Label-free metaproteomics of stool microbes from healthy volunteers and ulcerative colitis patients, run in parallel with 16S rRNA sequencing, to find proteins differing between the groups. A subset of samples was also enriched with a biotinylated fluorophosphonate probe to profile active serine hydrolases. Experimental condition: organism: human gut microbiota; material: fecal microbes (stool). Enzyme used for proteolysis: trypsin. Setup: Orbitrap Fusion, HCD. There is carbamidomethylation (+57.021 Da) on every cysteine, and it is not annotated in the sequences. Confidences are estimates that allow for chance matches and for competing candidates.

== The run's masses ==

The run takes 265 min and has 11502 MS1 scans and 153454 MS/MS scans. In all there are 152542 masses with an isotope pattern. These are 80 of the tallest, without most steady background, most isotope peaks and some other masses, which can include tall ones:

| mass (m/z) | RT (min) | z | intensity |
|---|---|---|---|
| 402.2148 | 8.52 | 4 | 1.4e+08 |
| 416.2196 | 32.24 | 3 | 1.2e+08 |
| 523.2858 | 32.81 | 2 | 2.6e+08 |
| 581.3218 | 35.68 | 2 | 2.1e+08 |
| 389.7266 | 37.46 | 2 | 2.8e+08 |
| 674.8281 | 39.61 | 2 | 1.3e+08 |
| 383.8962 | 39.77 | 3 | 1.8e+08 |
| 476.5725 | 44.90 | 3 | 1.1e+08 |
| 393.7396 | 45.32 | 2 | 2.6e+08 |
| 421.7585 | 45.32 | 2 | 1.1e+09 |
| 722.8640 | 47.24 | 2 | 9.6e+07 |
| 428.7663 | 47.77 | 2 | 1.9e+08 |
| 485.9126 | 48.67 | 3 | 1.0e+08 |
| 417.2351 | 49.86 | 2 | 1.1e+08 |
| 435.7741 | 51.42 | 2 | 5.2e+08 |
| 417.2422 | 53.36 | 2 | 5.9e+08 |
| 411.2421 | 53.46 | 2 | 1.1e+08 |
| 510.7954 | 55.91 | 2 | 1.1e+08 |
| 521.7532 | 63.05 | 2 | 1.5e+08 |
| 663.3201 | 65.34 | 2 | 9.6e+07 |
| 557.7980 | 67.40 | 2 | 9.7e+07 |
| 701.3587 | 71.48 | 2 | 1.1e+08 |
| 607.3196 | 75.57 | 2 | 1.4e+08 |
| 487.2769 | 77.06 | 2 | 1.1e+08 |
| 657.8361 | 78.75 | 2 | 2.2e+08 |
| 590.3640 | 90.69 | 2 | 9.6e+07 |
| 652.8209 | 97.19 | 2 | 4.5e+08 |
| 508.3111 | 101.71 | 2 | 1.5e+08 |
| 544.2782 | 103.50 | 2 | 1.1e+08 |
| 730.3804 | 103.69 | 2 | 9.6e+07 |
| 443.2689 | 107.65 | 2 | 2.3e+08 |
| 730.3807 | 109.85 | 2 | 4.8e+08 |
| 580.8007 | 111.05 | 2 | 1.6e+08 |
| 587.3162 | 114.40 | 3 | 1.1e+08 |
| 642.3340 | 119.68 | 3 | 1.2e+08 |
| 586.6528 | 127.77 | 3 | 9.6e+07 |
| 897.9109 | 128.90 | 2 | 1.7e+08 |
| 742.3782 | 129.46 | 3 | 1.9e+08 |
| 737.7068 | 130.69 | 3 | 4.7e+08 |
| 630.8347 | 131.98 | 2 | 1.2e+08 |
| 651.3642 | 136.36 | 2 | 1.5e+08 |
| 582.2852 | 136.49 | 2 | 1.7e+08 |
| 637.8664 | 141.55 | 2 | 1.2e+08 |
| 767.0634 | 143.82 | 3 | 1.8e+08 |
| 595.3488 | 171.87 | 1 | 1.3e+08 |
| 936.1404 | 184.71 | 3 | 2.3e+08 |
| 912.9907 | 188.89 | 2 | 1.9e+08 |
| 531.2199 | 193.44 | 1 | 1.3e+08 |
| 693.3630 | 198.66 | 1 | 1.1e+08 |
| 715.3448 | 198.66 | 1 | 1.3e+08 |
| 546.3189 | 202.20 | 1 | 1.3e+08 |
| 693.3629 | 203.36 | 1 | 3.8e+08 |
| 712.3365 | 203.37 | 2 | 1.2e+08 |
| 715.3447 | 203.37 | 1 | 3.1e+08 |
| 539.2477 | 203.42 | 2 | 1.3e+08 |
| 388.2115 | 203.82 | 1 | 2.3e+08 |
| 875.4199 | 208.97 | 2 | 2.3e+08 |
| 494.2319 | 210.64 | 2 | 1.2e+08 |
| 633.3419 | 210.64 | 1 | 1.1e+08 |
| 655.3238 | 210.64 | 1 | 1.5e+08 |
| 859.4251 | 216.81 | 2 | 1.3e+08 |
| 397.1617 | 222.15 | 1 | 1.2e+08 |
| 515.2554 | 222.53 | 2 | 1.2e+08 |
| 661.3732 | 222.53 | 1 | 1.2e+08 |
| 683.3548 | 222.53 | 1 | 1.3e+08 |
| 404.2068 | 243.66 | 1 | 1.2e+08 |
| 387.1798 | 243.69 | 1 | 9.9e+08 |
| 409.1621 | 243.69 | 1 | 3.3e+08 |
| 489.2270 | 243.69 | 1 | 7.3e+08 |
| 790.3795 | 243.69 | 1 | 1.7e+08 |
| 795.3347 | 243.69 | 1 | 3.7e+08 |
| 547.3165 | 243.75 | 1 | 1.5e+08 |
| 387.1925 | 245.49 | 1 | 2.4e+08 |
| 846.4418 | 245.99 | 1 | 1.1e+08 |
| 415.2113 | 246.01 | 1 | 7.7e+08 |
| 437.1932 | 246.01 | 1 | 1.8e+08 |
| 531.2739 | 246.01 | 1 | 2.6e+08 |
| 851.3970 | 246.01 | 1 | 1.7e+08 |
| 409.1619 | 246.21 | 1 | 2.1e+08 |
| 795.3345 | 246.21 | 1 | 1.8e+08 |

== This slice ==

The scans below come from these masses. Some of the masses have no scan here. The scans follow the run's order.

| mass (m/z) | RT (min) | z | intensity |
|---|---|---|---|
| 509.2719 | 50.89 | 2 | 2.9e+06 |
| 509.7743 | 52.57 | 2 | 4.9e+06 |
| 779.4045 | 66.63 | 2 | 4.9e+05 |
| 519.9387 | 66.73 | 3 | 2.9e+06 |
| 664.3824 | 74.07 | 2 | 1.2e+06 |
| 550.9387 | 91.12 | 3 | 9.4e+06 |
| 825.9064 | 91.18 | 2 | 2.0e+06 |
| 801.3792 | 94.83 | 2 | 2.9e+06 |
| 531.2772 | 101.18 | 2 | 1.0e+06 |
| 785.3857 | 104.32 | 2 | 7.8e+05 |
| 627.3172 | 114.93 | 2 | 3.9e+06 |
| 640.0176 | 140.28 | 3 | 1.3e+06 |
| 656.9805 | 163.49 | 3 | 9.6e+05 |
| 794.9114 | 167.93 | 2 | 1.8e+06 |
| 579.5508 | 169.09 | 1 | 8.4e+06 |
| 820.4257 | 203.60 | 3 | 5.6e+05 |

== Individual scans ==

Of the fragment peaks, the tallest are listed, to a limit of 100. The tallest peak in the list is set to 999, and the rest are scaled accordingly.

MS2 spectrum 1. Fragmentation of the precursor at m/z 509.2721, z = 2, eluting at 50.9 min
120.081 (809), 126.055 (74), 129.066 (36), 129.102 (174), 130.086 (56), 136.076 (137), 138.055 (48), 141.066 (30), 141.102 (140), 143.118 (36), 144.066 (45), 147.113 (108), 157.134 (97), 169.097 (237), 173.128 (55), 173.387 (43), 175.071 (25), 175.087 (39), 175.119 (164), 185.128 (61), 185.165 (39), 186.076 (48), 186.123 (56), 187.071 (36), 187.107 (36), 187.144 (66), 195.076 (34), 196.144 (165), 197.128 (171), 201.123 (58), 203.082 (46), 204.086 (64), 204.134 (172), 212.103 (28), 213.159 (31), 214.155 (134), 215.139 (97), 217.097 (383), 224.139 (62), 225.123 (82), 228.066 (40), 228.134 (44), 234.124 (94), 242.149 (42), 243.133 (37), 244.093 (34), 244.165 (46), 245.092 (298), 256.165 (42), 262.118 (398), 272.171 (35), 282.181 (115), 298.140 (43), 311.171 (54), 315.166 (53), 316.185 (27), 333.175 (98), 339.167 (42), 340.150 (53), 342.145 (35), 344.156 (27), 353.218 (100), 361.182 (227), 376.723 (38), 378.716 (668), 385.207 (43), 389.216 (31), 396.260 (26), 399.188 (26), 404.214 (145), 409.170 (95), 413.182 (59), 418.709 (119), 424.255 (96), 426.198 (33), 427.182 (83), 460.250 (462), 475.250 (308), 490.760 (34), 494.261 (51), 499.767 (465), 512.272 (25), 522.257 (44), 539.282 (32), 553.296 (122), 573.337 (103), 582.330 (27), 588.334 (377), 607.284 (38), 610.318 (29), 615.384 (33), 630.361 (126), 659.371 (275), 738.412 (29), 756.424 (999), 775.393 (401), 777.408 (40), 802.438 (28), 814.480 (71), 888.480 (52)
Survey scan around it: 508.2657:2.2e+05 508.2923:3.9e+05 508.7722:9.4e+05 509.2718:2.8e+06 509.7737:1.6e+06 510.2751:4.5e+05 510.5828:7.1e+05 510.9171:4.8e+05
Fragment ions: 120.08 is imm(F), 129.10 is y1-H2O, 130.09 is y1-NH3, 141.10 is internal PA-CO, 147.11 is y1, 157.13 is internal AL-CO, 169.10 is internal PA, 185.13 is internal AL, 186.12 is y2-H2O, 187.07 is internal EG, 187.11 is y2-NH3, 204.13 is y2, 212.10 is internal NP, 234.12 is a2, 245.09 is b2-NH3, 256.17 is internal ALA, 262.12 is b2, 282.18 is internal PAL, 315.17 is y3-H2O, 333.18 is y3, 342.15 is b3-NH3, 353.22 is internal PALA, 378.72 is y8 2+, 385.21 is internal LAAE, 404.21 is y4, 413.18 is b4-NH3, 424.26 is internal PALAA, 475.25 is y5, 553.30 is internal PALAAE, 588.33 is y6, 659.37 is y7, 738.41 is y8-H2O, 756.42 is y8
Putative peptide: FNPALAAEGK (prob. 99%)

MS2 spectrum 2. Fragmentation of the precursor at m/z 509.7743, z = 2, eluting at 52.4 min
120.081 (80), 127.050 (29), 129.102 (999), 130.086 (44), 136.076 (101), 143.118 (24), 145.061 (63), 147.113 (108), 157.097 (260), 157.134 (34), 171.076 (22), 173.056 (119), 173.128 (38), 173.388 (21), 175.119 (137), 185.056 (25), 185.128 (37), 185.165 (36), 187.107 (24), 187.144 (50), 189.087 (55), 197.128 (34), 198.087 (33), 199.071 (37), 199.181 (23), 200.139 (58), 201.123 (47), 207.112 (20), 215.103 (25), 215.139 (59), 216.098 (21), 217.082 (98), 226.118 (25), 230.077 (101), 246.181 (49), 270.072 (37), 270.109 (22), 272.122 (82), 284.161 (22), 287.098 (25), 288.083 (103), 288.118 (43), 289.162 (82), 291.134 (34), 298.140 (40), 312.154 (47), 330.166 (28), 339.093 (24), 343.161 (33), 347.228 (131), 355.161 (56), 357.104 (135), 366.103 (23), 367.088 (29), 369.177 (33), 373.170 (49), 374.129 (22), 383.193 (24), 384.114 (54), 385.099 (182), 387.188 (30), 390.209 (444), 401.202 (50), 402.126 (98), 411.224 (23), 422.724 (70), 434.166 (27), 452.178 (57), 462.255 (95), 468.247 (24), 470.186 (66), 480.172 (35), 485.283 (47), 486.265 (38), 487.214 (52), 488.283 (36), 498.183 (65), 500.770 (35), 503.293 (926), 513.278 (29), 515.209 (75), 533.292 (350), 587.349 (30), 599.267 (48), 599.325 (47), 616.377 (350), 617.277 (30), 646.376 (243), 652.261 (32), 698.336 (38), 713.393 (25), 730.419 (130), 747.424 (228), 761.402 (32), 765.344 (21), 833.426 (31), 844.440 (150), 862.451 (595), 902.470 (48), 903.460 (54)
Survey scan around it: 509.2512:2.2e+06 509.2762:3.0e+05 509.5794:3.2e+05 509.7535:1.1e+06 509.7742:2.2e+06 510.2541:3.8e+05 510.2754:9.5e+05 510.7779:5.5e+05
Fragment ions: 129.10 is a2, 130.09 is y1-NH3, 147.11 is y1, 157.10 is b2, 246.18 is y2, 270.11 is internal ADT-H2O, 272.12 is b3, 288.12 is internal ADT, 312.15 is internal DTL-H2O, 330.17 is internal DTL, 347.23 is y3, 355.16 is b4-H2O, 373.17 is b4, 387.19 is internal ADTV, 401.20 is internal DTLA, 422.72 is y8-H2O 2+, 462.26 is y4, 468.25 is b5-H2O, 500.77 is parent-H2O 2+, 533.29 is y5, 646.38 is y6, 747.42 is y7, 844.44 is y8-H2O, 862.45 is y8
Putative peptide: GVDTLADTVK (prob. 99%)

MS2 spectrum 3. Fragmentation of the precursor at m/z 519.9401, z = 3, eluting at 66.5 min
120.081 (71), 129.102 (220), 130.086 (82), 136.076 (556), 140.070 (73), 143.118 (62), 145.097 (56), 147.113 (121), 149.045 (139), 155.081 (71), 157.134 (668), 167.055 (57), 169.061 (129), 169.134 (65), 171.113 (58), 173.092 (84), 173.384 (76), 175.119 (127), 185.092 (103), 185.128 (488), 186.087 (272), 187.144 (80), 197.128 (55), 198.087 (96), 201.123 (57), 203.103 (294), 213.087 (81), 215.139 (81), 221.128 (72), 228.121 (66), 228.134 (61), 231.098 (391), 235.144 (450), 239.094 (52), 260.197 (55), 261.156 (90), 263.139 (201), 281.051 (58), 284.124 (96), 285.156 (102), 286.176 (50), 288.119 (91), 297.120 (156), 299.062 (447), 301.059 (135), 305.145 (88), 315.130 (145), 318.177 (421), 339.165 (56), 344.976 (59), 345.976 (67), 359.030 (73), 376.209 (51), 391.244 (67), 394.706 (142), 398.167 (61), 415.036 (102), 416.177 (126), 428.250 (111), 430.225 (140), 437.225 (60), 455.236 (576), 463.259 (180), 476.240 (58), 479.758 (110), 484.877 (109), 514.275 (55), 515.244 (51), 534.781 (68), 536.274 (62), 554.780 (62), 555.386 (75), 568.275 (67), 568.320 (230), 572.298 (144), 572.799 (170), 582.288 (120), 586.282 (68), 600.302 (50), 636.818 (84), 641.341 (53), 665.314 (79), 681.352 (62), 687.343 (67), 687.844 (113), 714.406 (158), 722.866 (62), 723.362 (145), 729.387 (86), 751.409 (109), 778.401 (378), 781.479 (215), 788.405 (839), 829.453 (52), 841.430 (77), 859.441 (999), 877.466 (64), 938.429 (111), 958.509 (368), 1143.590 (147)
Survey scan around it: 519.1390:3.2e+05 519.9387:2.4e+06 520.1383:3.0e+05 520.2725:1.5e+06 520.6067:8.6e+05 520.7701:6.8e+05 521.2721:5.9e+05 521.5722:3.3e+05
Fragment ions: 129.10 is y1-H2O, 130.09 is y1-NH3, 136.08 is imm(Y), 147.11 is y1, 228.12 is y5 2+, 228.13 is internal VAG, 261.16 is y3, 285.16 is internal GQV, 318.18 is y4, 394.71 is y8 2+, 430.23 is y9 2+, 455.24 is y5, 479.76 is y10 2+, 568.32 is y6, 572.30 is y12 2+, 572.80 is y12 2+ isotope, 582.29 is b6-H2O, 600.30 is b6, 681.35 is b7-H2O, 788.41 is y8, 859.44 is y9, 958.51 is y10, 1143.59 is y12
Putative peptide: VVTN[Deamidated]GQVAGYIHGGGK (prob. 90%)

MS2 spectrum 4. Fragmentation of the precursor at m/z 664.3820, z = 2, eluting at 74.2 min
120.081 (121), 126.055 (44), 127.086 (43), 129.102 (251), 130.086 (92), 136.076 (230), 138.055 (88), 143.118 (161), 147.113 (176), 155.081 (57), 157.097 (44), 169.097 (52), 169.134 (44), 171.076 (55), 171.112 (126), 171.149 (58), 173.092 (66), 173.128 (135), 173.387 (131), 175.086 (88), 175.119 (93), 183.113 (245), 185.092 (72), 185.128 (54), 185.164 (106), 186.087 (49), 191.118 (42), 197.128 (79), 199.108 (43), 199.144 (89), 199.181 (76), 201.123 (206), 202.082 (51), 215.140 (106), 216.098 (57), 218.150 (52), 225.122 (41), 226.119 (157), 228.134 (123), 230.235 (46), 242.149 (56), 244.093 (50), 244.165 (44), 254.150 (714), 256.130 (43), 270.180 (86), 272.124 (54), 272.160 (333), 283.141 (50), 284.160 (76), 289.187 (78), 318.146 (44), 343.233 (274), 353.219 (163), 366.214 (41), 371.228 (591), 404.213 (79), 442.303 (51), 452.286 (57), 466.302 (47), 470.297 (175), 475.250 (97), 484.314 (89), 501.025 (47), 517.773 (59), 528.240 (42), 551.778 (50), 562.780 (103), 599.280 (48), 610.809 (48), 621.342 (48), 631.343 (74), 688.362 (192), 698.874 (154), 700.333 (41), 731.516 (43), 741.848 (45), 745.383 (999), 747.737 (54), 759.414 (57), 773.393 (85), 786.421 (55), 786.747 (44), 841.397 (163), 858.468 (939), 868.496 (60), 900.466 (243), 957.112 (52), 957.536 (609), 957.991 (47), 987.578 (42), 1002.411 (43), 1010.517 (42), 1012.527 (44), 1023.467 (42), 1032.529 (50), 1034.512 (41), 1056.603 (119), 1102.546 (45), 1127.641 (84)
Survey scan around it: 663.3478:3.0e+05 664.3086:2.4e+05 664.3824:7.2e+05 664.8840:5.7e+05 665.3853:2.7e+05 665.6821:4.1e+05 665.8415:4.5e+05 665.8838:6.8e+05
Fragment ions: 129.10 is y1-H2O, 130.09 is y1-NH3, 143.12 is internal AV-CO, 147.11 is y1, 155.08 is internal TA-H2O, 157.10 is internal GV, 171.11 is internal AV, 171.15 is internal VV-CO, 173.09 is internal TA, 173.13 is a2, 183.11 is b2-H2O, 199.14 is internal VV, 201.12 is b2, 218.15 is y2, 228.13 is internal IGG, 244.17 is a3, 254.15 is b3-H2O, 270.18 is internal AVV, 272.16 is b3, 289.19 is y3, 343.23 is a4, 353.22 is b4-H2O, 371.23 is b4, 404.21 is y4, 442.30 is a5, 452.29 is b5-H2O, 470.30 is b5, 475.25 is y5, 631.34 is y7, 688.36 is y8, 745.38 is y9, 858.47 is y10, 957.54 is y11, 1056.60 is y12, 1127.64 is y13
Putative peptide: VTAVVIGGGVADAAK (prob. 99%)

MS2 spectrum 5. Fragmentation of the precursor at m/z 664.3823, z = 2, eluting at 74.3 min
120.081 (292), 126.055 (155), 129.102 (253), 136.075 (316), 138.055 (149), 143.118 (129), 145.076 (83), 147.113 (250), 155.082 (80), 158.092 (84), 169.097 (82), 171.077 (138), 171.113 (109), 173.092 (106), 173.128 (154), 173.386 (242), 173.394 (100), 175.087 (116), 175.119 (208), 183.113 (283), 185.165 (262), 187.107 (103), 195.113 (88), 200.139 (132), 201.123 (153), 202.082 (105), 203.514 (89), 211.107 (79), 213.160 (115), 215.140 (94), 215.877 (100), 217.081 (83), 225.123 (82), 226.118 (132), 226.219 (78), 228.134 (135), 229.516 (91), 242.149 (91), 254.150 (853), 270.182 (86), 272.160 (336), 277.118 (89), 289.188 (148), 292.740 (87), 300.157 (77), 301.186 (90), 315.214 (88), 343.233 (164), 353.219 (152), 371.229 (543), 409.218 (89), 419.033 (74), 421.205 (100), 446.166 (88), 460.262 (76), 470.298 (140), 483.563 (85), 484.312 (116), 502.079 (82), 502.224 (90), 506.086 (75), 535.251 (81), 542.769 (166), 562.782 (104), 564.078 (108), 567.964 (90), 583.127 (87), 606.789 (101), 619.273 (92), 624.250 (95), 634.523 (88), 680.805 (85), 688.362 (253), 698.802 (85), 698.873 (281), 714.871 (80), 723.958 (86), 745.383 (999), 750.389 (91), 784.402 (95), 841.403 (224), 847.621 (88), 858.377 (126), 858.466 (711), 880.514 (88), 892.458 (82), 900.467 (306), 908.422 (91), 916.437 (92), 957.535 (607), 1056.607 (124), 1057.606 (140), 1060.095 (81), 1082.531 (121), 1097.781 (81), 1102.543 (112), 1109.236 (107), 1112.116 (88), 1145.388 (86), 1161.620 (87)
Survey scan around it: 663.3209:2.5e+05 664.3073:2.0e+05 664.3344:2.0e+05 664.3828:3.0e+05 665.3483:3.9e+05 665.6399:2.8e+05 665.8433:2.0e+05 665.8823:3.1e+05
Same precursor as scan 4 and at about the same time. The peaks in common include that scan's b5, y1, y3, y8, y9, y10, y11 and y12.
Fragment ions: 129.10 is y1-H2O, 147.11 is y1, 173.13 is a2, 183.11 is b2-H2O, 200.14 is y2-H2O, 201.12 is b2, 228.13 is internal IGG, 254.15 is b3-H2O, 270.18 is internal AVV, 272.16 is b3, 289.19 is y3, 343.23 is a4, 353.22 is b4-H2O, 371.23 is b4, 470.30 is b5, 688.36 is y8, 745.38 is y9, 858.47 is y10, 957.54 is y11, 1056.61 is y12, 1057.61 is y12 isotope
Putative peptide: VTAVVIGGGVADAAK (prob. 99%)

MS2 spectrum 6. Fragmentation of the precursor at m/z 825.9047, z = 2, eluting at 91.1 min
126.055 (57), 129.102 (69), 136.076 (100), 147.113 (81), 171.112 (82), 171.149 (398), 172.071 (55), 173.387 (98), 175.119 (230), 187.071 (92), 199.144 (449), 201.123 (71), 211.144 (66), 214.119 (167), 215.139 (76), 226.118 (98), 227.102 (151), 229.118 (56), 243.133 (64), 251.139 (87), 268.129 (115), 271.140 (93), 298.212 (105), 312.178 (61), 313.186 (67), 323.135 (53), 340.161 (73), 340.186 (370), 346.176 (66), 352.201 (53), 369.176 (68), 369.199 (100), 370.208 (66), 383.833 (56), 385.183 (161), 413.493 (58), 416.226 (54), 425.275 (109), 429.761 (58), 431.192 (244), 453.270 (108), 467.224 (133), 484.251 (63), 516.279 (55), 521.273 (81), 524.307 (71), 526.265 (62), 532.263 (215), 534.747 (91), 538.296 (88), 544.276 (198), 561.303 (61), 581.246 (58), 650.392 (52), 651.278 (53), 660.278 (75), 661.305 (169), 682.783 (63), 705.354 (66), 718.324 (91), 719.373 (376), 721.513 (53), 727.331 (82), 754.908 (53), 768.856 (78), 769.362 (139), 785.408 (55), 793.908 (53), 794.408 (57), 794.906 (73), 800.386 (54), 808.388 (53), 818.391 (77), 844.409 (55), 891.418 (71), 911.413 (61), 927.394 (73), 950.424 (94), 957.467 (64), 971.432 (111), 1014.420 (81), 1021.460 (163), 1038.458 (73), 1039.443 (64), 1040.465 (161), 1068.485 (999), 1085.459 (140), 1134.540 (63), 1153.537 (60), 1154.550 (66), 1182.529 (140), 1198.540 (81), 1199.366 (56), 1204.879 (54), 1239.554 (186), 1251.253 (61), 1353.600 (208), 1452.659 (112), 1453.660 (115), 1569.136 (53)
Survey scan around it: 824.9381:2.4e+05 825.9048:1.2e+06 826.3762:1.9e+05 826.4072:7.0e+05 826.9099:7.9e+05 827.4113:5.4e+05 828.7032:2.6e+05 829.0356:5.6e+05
Fragment ions: 136.08 is imm(Y), 171.15 is a2, 175.12 is y1, 199.14 is b2, 271.14 is internal VNG, 298.21 is b3, 312.18 is y2, 313.19 is internal VVN, 369.20 is y3, 370.21 is internal VVNG, 385.18 is internal VNGN, 532.26 is y4, 534.75 is y8 2+, 661.31 is y5, 718.32 is y12-NH3 2+, 971.43 is y7, 1068.49 is y8, 1182.53 is y9, 1239.55 is y10, 1353.60 is y11, 1452.66 is y12, 1453.66 is y12 isotope
Putative peptide: VVVNGNPFYEYGHR (prob. 99%)
Likely also present: IPELLASGM[Oxidation]VDNM[Oxidation]TK, charge 2, m/z 825.91; its peaks: 147.11 is y1, 211.14 is b2, 340.19 is b3, 453.27 is b4, 927.39 is y8, 1014.42 is y9, 1085.46 is y10, 1198.54 is y11

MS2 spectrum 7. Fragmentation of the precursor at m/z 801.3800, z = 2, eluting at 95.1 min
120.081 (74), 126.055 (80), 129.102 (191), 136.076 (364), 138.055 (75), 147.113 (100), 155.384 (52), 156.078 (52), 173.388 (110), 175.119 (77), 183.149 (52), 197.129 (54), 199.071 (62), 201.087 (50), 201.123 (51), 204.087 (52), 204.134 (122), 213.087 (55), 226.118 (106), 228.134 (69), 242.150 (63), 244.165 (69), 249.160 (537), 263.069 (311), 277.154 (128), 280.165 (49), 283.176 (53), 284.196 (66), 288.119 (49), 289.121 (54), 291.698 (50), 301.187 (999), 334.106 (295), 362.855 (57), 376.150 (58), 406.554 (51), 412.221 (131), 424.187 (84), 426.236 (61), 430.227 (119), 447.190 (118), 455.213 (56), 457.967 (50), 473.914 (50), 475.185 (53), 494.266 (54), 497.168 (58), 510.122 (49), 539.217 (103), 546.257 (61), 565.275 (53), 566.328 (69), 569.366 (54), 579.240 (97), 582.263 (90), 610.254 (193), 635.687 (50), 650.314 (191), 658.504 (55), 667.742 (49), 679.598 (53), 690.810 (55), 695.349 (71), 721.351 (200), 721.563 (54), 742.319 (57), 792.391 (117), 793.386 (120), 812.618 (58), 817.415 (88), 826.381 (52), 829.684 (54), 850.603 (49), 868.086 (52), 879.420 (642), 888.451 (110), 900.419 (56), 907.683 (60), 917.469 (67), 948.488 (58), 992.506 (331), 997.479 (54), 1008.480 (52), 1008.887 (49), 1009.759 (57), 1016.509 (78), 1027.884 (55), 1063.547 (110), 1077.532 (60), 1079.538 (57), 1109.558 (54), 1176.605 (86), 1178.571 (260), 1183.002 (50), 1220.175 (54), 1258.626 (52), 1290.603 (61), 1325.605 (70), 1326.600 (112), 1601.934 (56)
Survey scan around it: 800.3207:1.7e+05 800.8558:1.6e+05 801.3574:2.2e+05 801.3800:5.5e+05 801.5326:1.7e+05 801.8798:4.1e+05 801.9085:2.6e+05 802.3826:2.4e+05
Fragment ions: 129.10 is y1-H2O, 136.08 is imm(Y), 147.11 is y1, 201.12 is internal IS, 204.13 is y2, 249.16 is a2, 263.07 is internal M[Oxidation]D, 277.15 is b2, 283.18 is y3-H2O, 301.19 is y3, 334.11 is internal M[Oxidation]DA, 412.22 is y4-H2O, 424.19 is b3, 430.23 is y4, 447.19 is internal IM[Oxidation]DA, 539.22 is b4, 546.26 is b5-CH4SO, 582.26 is a5, 610.25 is b5, 650.31 is y6, 721.35 is y7, 792.39 is y8, 817.42 is b8-CH4SO, 879.42 is y9, 888.45 is b9-CH4SO, 992.51 is y10, 1063.55 is y11, 1178.57 is y12, 1325.61 is y13, 1326.60 is y13 isotope
Putative peptide: YIM[Oxidation]DAISAAGYEPGK (prob. 99%)

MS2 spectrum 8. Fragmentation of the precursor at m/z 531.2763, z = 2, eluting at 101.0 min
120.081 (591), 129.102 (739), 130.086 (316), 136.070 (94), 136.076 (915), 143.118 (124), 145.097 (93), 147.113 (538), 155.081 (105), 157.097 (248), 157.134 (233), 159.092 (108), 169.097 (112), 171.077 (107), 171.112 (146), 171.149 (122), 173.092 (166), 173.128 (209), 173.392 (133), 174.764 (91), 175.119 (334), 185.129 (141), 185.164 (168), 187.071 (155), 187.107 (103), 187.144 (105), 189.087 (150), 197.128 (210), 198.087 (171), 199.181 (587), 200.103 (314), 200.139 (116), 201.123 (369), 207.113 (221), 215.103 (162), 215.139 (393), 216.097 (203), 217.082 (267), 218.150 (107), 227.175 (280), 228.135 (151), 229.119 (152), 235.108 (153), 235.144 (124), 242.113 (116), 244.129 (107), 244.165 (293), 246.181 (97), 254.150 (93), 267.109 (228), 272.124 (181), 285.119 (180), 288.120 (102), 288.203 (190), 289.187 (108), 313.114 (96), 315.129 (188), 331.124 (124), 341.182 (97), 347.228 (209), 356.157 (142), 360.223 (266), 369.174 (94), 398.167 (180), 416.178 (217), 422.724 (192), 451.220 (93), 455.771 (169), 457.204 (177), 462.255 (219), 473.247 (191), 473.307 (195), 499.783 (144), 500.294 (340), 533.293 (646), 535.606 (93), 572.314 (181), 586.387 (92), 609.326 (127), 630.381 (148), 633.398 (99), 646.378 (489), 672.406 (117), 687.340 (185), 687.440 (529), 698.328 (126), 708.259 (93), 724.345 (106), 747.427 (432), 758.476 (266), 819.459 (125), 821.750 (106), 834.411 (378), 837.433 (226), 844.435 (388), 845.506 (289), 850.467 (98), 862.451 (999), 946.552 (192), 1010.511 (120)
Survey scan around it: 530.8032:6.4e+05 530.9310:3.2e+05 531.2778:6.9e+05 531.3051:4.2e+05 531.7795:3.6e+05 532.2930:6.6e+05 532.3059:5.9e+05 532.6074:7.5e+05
Relative to scan 2, the neutral mass is about 43.00 Da heavier. Shared peaks include that scan's y1, y2, y3, y4, y5, y6, y7 and y8. Shifted by that mass: that scan's b2 to 200.10, b3 to 315.13, b4 to 416.18.
Fragment ions: 129.10 is y1-H2O, 130.09 is y1-NH3, 147.11 is y1, 200.10 is b2, 246.18 is y2, 288.12 is internal ADT, 315.13 is b3, 347.23 is y3, 398.17 is b4-H2O, 416.18 is b4, 422.72 is y8-H2O 2+, 462.26 is y4, 533.29 is y5, 646.38 is y6, 747.43 is y7, 844.44 is y8-H2O, 862.45 is y8
Putative peptide: [Carbamyl]-GVDTLADTVK (prob. 90%)

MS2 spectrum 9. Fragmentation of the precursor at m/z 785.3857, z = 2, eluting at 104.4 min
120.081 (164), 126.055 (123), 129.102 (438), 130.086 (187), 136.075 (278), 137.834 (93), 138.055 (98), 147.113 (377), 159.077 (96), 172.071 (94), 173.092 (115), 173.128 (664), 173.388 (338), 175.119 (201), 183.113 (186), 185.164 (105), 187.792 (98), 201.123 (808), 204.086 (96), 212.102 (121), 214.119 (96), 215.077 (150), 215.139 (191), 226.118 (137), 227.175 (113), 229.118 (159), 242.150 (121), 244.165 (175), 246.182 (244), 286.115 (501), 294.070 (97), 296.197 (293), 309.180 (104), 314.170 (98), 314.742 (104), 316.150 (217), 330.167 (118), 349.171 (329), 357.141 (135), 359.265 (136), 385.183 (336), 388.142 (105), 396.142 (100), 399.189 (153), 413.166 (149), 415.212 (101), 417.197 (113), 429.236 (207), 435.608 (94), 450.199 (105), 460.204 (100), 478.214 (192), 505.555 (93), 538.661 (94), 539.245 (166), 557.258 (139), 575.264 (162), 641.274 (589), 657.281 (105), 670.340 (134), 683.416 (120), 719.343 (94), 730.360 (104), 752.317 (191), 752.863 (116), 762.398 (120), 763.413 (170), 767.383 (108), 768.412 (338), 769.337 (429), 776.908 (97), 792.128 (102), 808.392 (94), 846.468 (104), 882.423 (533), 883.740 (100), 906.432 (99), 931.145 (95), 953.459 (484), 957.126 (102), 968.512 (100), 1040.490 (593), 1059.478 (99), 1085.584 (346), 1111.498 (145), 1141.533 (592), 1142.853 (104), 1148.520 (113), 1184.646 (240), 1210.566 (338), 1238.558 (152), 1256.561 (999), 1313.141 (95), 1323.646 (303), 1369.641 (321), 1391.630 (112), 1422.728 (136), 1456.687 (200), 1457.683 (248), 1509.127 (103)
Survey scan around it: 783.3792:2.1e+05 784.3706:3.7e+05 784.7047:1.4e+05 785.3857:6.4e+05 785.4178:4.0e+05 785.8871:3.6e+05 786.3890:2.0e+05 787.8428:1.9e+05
Fragment ions: 129.10 is y1-H2O, 130.09 is y1-NH3, 136.08 is imm(Y), 147.11 is y1, 159.08 is internal SA, 173.13 is a2, 183.11 is b2-H2O, 201.12 is b2, 229.12 is internal ID, 242.15 is internal IQ, 296.20 is b3-H2O, 316.15 is internal SID, 330.17 is internal IDT, 349.17 is y3, 417.20 is internal SIDT, 429.24 is b4, 460.20 is y4-H2O, 478.21 is y4, 641.27 is y5, 670.34 is b7-H2O, 752.32 is y6-NH3, 769.34 is y6, 882.42 is y7, 953.46 is y8, 1040.49 is y9, 1141.53 is y10, 1238.56 is y11-H2O, 1256.56 is y11, 1369.64 is y12, 1456.69 is y13, 1457.68 is y13 isotope
Putative peptide: ISIDTSAIQYESDK (prob. 99%)

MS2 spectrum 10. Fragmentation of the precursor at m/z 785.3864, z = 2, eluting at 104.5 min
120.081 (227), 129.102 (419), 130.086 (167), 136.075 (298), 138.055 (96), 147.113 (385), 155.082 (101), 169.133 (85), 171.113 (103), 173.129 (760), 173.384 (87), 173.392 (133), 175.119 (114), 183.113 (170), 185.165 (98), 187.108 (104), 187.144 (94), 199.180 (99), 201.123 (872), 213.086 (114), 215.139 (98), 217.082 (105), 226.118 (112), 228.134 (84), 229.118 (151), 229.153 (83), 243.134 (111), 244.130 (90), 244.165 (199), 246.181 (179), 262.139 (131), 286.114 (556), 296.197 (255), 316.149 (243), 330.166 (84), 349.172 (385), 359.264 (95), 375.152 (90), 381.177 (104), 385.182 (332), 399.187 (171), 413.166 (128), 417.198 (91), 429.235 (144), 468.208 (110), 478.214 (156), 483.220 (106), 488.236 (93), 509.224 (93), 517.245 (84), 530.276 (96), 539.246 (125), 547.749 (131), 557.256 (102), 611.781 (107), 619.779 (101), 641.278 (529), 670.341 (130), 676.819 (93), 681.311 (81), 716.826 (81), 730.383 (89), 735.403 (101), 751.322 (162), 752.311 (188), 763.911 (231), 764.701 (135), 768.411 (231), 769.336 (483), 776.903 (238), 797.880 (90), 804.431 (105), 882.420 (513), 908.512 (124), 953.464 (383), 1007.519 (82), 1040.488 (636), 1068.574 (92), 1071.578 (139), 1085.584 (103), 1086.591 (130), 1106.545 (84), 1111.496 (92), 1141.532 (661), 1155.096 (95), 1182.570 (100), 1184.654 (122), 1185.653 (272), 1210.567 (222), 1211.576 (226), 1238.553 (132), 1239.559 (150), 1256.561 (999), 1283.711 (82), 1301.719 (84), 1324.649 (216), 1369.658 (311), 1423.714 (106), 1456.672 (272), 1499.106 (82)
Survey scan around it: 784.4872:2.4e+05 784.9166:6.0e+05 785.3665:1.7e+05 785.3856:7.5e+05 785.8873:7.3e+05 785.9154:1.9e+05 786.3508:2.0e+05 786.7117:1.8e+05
Same precursor as scan 9 and at about the same time. Recurring here: that scan's y6, y7, y8, y9, y10, y11, y12 and y13.
Fragment ions: 129.10 is y1-H2O, 130.09 is y1-NH3, 136.08 is imm(Y), 147.11 is y1, 173.13 is a2, 183.11 is b2-H2O, 201.12 is b2, 217.08 is internal DT, 229.12 is internal ID, 244.13 is y2-H2O, 262.14 is y2, 296.20 is b3-H2O, 316.15 is internal SID, 330.17 is internal IDT, 349.17 is y3, 375.15 is internal DTSA, 417.20 is internal SIDT, 429.24 is b4, 478.21 is y4, 530.28 is b5, 619.78 is y11-H2O 2+, 641.28 is y5, 670.34 is b7-H2O, 676.82 is y12-NH3 2+, 751.32 is y6-H2O, 752.31 is y6-NH3, 769.34 is y6, 882.42 is y7, 953.46 is y8, 1040.49 is y9, 1141.53 is y10, 1238.55 is y11-H2O, 1239.56 is y11-H2O isotope, 1256.56 is y11, 1369.66 is y12, 1456.67 is y13
Putative peptide: ISIDTSAIQYESDK (prob. 99%)

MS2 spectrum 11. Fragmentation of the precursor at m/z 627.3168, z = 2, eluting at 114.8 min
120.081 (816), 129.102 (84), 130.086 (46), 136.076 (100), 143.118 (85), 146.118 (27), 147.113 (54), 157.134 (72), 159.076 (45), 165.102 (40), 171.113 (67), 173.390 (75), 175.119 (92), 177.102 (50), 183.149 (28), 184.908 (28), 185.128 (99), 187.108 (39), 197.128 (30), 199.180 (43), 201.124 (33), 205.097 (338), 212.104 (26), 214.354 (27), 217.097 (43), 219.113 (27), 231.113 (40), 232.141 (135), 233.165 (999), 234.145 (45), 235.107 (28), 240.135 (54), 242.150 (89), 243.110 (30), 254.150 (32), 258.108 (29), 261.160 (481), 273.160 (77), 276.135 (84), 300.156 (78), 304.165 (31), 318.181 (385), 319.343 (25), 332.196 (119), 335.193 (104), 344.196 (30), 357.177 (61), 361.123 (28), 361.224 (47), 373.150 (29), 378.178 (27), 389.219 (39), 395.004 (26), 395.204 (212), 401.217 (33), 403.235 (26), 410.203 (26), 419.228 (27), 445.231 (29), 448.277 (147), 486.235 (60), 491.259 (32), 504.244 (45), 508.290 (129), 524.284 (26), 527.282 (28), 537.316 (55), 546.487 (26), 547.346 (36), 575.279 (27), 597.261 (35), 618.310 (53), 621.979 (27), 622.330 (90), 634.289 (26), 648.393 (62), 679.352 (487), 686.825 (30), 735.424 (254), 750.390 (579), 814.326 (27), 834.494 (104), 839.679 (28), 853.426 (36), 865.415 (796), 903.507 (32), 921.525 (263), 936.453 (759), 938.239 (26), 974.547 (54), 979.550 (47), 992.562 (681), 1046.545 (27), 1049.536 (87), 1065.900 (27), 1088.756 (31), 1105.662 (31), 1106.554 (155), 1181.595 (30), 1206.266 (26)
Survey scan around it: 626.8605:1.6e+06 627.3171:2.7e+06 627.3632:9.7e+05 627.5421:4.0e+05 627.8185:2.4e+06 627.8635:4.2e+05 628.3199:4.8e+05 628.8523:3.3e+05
Fragment ions: 120.08 is imm(F), 136.08 is imm(Y), 143.12 is internal GL-CO, 157.13 is internal LA-CO, 171.11 is internal GL, 175.12 is y1, 177.10 is a2, 185.13 is internal LA, 205.10 is b2, 232.14 is y2, 242.15 is internal GLA, 243.11 is internal AGN, 258.11 is internal ADA, 300.16 is internal LAD, 318.18 is b3, 357.18 is internal GLAD, 361.22 is a4, 378.18 is y3-NH3, 389.22 is b4, 395.20 is y3, 486.24 is b5-H2O, 491.26 is y4-NH3, 504.24 is b5, 508.29 is y4, 575.28 is b6, 618.31 is parent-H2O 2+, 622.33 is y5, 679.35 is y6, 750.39 is y7, 865.42 is y8, 936.45 is y9, 1049.54 is y10, 1106.55 is y11
Putative peptide: FGLADAGNIYGR (prob. 99%)
Likely also present: FLASVSTVLTSK, charge 2, m/z 626.86; its peaks: 147.11 is y1, 234.15 is y2, 261.16 is b2, 332.20 is b3, 335.19 is y3, 419.23 is b4, 448.28 is y4, 547.35 is y5, 648.39 is y6, 735.42 is y7, 834.49 is y8, 921.53 is y9, 992.56 is y10

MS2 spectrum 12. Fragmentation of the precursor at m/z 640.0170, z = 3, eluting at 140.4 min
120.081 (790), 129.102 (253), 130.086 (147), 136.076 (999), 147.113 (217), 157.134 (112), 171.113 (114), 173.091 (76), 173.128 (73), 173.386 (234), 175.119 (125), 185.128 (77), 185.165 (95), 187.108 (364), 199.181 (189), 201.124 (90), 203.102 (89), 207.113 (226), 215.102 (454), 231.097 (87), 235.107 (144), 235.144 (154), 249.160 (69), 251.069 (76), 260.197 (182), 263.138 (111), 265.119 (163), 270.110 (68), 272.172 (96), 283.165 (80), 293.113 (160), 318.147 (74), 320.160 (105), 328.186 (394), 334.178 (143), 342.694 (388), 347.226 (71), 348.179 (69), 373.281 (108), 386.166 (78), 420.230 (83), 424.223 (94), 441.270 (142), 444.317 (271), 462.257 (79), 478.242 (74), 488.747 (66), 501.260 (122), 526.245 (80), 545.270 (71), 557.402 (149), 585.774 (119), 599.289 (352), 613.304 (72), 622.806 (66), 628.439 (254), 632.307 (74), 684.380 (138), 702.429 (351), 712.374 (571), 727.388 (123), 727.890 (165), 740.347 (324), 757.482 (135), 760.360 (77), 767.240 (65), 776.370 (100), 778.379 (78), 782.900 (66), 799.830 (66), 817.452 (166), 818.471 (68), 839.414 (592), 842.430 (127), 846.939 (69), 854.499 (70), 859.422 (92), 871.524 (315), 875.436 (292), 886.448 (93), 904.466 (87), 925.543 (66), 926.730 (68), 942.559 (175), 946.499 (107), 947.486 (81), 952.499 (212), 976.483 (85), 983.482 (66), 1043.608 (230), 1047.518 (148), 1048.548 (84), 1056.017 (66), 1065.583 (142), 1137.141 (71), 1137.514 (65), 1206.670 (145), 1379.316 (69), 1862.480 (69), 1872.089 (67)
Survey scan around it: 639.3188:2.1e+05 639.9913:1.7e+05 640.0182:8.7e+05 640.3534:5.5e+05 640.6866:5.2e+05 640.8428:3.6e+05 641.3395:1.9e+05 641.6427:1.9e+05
Fragment ions: 129.10 is y1-H2O, 130.09 is y1-NH3, 136.08 is imm(Y), 147.11 is y1, 187.11 is a2, 215.10 is b2, 260.20 is y2, 348.18 is b6-NH3 2+, 373.28 is y3, 386.17 is internal ANEA, 444.32 is y4, 488.75 is b8 2+, 557.40 is y5, 599.29 is b5, 628.44 is y6, 684.38 is a6, 712.37 is b6, 757.48 is y7, 854.50 is y8-NH3, 871.52 is y8, 875.44 is b7, 925.54 is y9-NH3, 942.56 is y9, 976.48 is b8, 1043.61 is y10, 1047.52 is b9, 1206.67 is y11
Putative peptide: VDRNNLYTANEAIALLK (prob. 99%)

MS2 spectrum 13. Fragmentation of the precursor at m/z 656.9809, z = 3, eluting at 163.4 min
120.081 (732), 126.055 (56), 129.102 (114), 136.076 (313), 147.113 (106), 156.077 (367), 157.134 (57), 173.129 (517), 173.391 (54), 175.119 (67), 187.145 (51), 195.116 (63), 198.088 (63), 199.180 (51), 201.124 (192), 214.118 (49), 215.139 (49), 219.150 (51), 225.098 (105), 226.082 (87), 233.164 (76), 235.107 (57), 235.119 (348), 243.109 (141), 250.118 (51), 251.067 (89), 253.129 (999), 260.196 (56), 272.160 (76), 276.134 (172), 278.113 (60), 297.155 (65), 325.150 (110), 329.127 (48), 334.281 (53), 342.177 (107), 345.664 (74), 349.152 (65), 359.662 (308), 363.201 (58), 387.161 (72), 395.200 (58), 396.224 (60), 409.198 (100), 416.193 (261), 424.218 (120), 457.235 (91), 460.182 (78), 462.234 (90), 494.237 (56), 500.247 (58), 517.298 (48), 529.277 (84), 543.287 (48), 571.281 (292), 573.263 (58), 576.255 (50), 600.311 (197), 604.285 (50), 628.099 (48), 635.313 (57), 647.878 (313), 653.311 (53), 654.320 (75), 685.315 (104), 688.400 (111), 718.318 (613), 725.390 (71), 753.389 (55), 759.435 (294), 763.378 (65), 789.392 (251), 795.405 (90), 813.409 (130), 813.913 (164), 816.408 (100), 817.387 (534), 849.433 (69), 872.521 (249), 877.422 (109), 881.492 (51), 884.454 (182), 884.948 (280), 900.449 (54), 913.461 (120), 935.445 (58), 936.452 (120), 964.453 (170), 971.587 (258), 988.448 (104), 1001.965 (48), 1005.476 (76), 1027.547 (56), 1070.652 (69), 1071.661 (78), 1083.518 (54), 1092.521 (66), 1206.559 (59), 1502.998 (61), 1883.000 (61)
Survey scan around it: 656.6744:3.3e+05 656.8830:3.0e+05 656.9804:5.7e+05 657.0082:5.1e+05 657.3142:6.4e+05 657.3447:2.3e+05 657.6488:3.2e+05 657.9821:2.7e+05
Fragment ions: 120.08 is imm(F), 136.08 is imm(Y), 156.08 is y1, 235.11 is internal YA, 235.12 is y2-H2O, 243.11 is internal QN, 250.12 is internal NY-CO, 253.13 is y2, 276.13 is internal FQ, 278.11 is internal NY, 349.15 is internal NYA, 359.66 is b6 2+, 387.16 is b3, 409.20 is b7 2+, 416.19 is y3, 462.23 is internal NYAL, 500.25 is b4, 529.28 is y4, 543.29 is a5, 571.28 is b5, 600.31 is y5, 654.32 is b6-CH4SO, 685.32 is b11 2+, 718.32 is b6, 753.39 is b7-CH4SO, 763.38 is y6, 789.39 is a7, 817.39 is b7, 877.42 is y7, 964.45 is b8, 988.45 is y8-NH3, 1005.48 is y8, 1092.52 is b9, 1206.56 is b10
Putative peptide: DRDIAM[Oxidation]VFQNYALYPH (prob. 99%)

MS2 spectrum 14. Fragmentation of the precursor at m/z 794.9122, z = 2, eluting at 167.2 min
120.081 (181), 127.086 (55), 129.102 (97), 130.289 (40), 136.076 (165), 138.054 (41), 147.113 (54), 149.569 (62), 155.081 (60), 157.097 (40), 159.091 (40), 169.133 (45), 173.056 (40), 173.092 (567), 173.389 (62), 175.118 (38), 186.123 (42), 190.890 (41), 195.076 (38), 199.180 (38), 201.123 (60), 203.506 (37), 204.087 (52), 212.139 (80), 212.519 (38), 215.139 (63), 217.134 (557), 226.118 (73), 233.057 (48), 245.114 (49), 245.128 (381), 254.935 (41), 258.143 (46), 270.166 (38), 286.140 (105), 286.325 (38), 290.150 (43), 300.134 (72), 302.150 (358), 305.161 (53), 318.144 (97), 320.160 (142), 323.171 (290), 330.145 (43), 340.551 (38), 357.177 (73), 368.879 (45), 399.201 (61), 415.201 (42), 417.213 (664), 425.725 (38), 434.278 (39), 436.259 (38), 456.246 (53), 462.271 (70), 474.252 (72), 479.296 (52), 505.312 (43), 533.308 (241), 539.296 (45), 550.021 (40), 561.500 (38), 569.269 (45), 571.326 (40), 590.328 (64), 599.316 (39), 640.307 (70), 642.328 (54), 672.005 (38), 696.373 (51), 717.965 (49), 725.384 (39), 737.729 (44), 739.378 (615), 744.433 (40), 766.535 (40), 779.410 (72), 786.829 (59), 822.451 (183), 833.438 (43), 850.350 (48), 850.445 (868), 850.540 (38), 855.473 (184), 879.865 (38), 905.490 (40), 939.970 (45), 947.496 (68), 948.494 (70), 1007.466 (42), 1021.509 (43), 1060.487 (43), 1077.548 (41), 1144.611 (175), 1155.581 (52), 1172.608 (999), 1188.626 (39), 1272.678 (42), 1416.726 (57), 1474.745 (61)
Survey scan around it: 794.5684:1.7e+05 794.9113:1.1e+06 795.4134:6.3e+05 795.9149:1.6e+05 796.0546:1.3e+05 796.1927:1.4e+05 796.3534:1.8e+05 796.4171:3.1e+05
Fragment ions: 120.08 is imm(F), 127.09 is a2, 136.08 is imm(Y), 155.08 is b2, 173.09 is y2, 217.13 is internal PF-CO, 226.12 is internal PQ, 245.13 is internal PF, 290.15 is a3, 300.13 is b3-H2O, 302.15 is y3-H2O, 318.14 is b3, 320.16 is y3, 323.17 is internal PPQ, 399.20 is y4-H2O, 415.20 is b4, 417.21 is y4, 462.27 is internal PPGPL, 533.31 is internal PPGPLA, 569.27 is b6, 642.33 is y6, 739.38 is y7, 779.41 is b8, 822.45 is a9, 850.45 is b9, 947.50 is b10, 948.49 is b10 isotope, 1144.61 is a12, 1155.58 is b12-NH3, 1172.61 is b12, 1416.73 is b14
Putative peptide: GPYPPGPLAPPQPFGP (prob. 99%)

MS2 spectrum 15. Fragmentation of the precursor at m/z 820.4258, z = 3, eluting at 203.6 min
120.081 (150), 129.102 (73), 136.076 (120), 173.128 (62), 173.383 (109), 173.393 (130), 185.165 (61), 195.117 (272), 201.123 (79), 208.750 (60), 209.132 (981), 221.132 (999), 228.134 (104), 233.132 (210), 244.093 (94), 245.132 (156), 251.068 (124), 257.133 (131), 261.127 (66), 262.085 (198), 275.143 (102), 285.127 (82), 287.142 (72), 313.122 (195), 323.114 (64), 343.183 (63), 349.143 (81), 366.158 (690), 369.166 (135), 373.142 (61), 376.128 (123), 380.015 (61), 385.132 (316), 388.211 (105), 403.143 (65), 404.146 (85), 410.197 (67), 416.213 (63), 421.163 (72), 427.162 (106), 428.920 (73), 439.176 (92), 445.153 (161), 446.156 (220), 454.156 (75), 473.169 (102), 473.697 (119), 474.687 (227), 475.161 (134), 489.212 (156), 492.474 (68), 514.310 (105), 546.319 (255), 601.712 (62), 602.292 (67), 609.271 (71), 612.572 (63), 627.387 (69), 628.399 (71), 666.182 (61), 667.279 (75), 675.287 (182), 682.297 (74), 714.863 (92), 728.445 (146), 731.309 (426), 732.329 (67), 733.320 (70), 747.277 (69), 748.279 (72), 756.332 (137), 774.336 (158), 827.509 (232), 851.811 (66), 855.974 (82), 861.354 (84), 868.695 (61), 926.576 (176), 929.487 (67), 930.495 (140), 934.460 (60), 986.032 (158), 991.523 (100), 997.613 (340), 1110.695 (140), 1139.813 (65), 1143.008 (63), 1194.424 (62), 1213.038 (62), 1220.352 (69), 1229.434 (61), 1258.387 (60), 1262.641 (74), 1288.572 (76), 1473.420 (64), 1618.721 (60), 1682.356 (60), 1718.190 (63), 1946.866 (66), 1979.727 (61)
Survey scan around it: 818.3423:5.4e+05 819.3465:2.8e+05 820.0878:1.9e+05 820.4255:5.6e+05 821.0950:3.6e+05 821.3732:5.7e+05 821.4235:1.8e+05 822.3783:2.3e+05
Fragment ions: 129.10 is y1-H2O, 262.09 is b2, 376.13 is b3, 489.21 is b4, 514.31 is y4, 602.29 is b5, 627.39 is y5, 728.45 is y6, 827.51 is y7, 855.97 is y15 2+, 861.35 is b7-NH3, 926.58 is y8, 929.49 is y16 2+, 986.03 is y17 2+, 997.61 is y9, 1110.70 is y10
Putative peptide: M[Oxidation]NNLLM[Oxidation]EVENEIAVVTINRPK (prob. 99%)

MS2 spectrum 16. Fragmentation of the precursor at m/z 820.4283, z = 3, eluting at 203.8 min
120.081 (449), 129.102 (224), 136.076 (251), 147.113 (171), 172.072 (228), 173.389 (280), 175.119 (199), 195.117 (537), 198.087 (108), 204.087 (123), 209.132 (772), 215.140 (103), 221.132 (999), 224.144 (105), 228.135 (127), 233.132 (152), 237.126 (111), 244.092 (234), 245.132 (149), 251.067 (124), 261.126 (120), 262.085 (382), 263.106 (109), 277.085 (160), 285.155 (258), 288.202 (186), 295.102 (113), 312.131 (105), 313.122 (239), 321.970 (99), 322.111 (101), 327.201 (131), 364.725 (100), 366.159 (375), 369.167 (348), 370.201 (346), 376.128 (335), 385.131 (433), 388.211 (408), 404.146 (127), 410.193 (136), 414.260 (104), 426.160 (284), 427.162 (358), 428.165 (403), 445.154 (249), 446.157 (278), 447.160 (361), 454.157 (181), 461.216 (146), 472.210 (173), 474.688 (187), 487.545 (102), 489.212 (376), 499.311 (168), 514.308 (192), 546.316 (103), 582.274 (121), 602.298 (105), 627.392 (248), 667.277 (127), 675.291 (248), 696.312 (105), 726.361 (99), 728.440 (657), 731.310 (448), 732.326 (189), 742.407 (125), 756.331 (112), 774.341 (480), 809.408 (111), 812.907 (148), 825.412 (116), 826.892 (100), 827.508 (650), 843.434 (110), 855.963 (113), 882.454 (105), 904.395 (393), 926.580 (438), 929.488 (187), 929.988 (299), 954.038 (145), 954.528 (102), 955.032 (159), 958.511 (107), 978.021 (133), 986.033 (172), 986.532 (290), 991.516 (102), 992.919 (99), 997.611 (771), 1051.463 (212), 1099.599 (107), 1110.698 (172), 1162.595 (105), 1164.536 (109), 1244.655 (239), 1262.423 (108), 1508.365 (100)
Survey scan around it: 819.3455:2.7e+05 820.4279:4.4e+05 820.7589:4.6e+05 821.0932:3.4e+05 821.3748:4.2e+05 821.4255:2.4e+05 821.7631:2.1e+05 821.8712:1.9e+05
Same precursor as scan 15 and at about the same time. Recurring here: scan 15's y5, y6, y7, y8, y9, y10, y16 2+ and y17 2+.
Fragment ions: 129.10 is y1-H2O, 147.11 is y1, 198.09 is b2-CH4SO, 262.09 is b2, 312.13 is b3-CH4SO, 364.73 is y6 2+, 376.13 is b3, 414.26 is y7 2+, 461.22 is a4, 489.21 is b4, 499.31 is y9 2+, 514.31 is y4, 602.30 is b5, 627.39 is y5, 728.44 is y6, 827.51 is y7, 926.58 is y8, 929.49 is y16 2+, 929.99 is y16 2+ isotope, 954.04 is y17-CH4SO 2+, 986.03 is y17 2+, 986.53 is y17 2+ isotope, 997.61 is y9, 1099.60 is y19 2+, 1110.70 is y10
Putative peptide: M[Oxidation]NNLLM[Oxidation]EVENEIAVVTINRPK (prob. 99%)

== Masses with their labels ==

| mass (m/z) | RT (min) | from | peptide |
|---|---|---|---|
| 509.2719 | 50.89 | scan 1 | FNPALAAEGK |
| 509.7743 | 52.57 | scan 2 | GVDTLADTVK |
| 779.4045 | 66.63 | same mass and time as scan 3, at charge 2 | VVTN[Deamidated]GQVAGYIHGGGK |
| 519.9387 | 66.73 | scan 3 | VVTN[Deamidated]GQVAGYIHGGGK |
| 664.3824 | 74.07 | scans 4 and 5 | VTAVVIGGGVADAAK |
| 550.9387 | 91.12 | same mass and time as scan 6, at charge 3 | VVVNGNPFYEYGHR |
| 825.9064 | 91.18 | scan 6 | VVVNGNPFYEYGHR |
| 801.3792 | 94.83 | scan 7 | YIM[Oxidation]DAISAAGYEPGK |
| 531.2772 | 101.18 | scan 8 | [Carbamyl]-GVDTLADTVK |
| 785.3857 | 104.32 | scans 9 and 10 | ISIDTSAIQYESDK |
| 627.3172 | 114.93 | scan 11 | FGLADAGNIYGR |
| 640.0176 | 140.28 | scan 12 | VDRNNLYTANEAIALLK |
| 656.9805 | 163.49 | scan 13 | DRDIAM[Oxidation]VFQNYALYPH |
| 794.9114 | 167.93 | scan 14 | GPYPPGPLAPPQPFGP |
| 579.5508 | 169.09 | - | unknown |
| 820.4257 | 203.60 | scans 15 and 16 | M[Oxidation]NNLLM[Oxidation]EVENEIAVVTINRPK |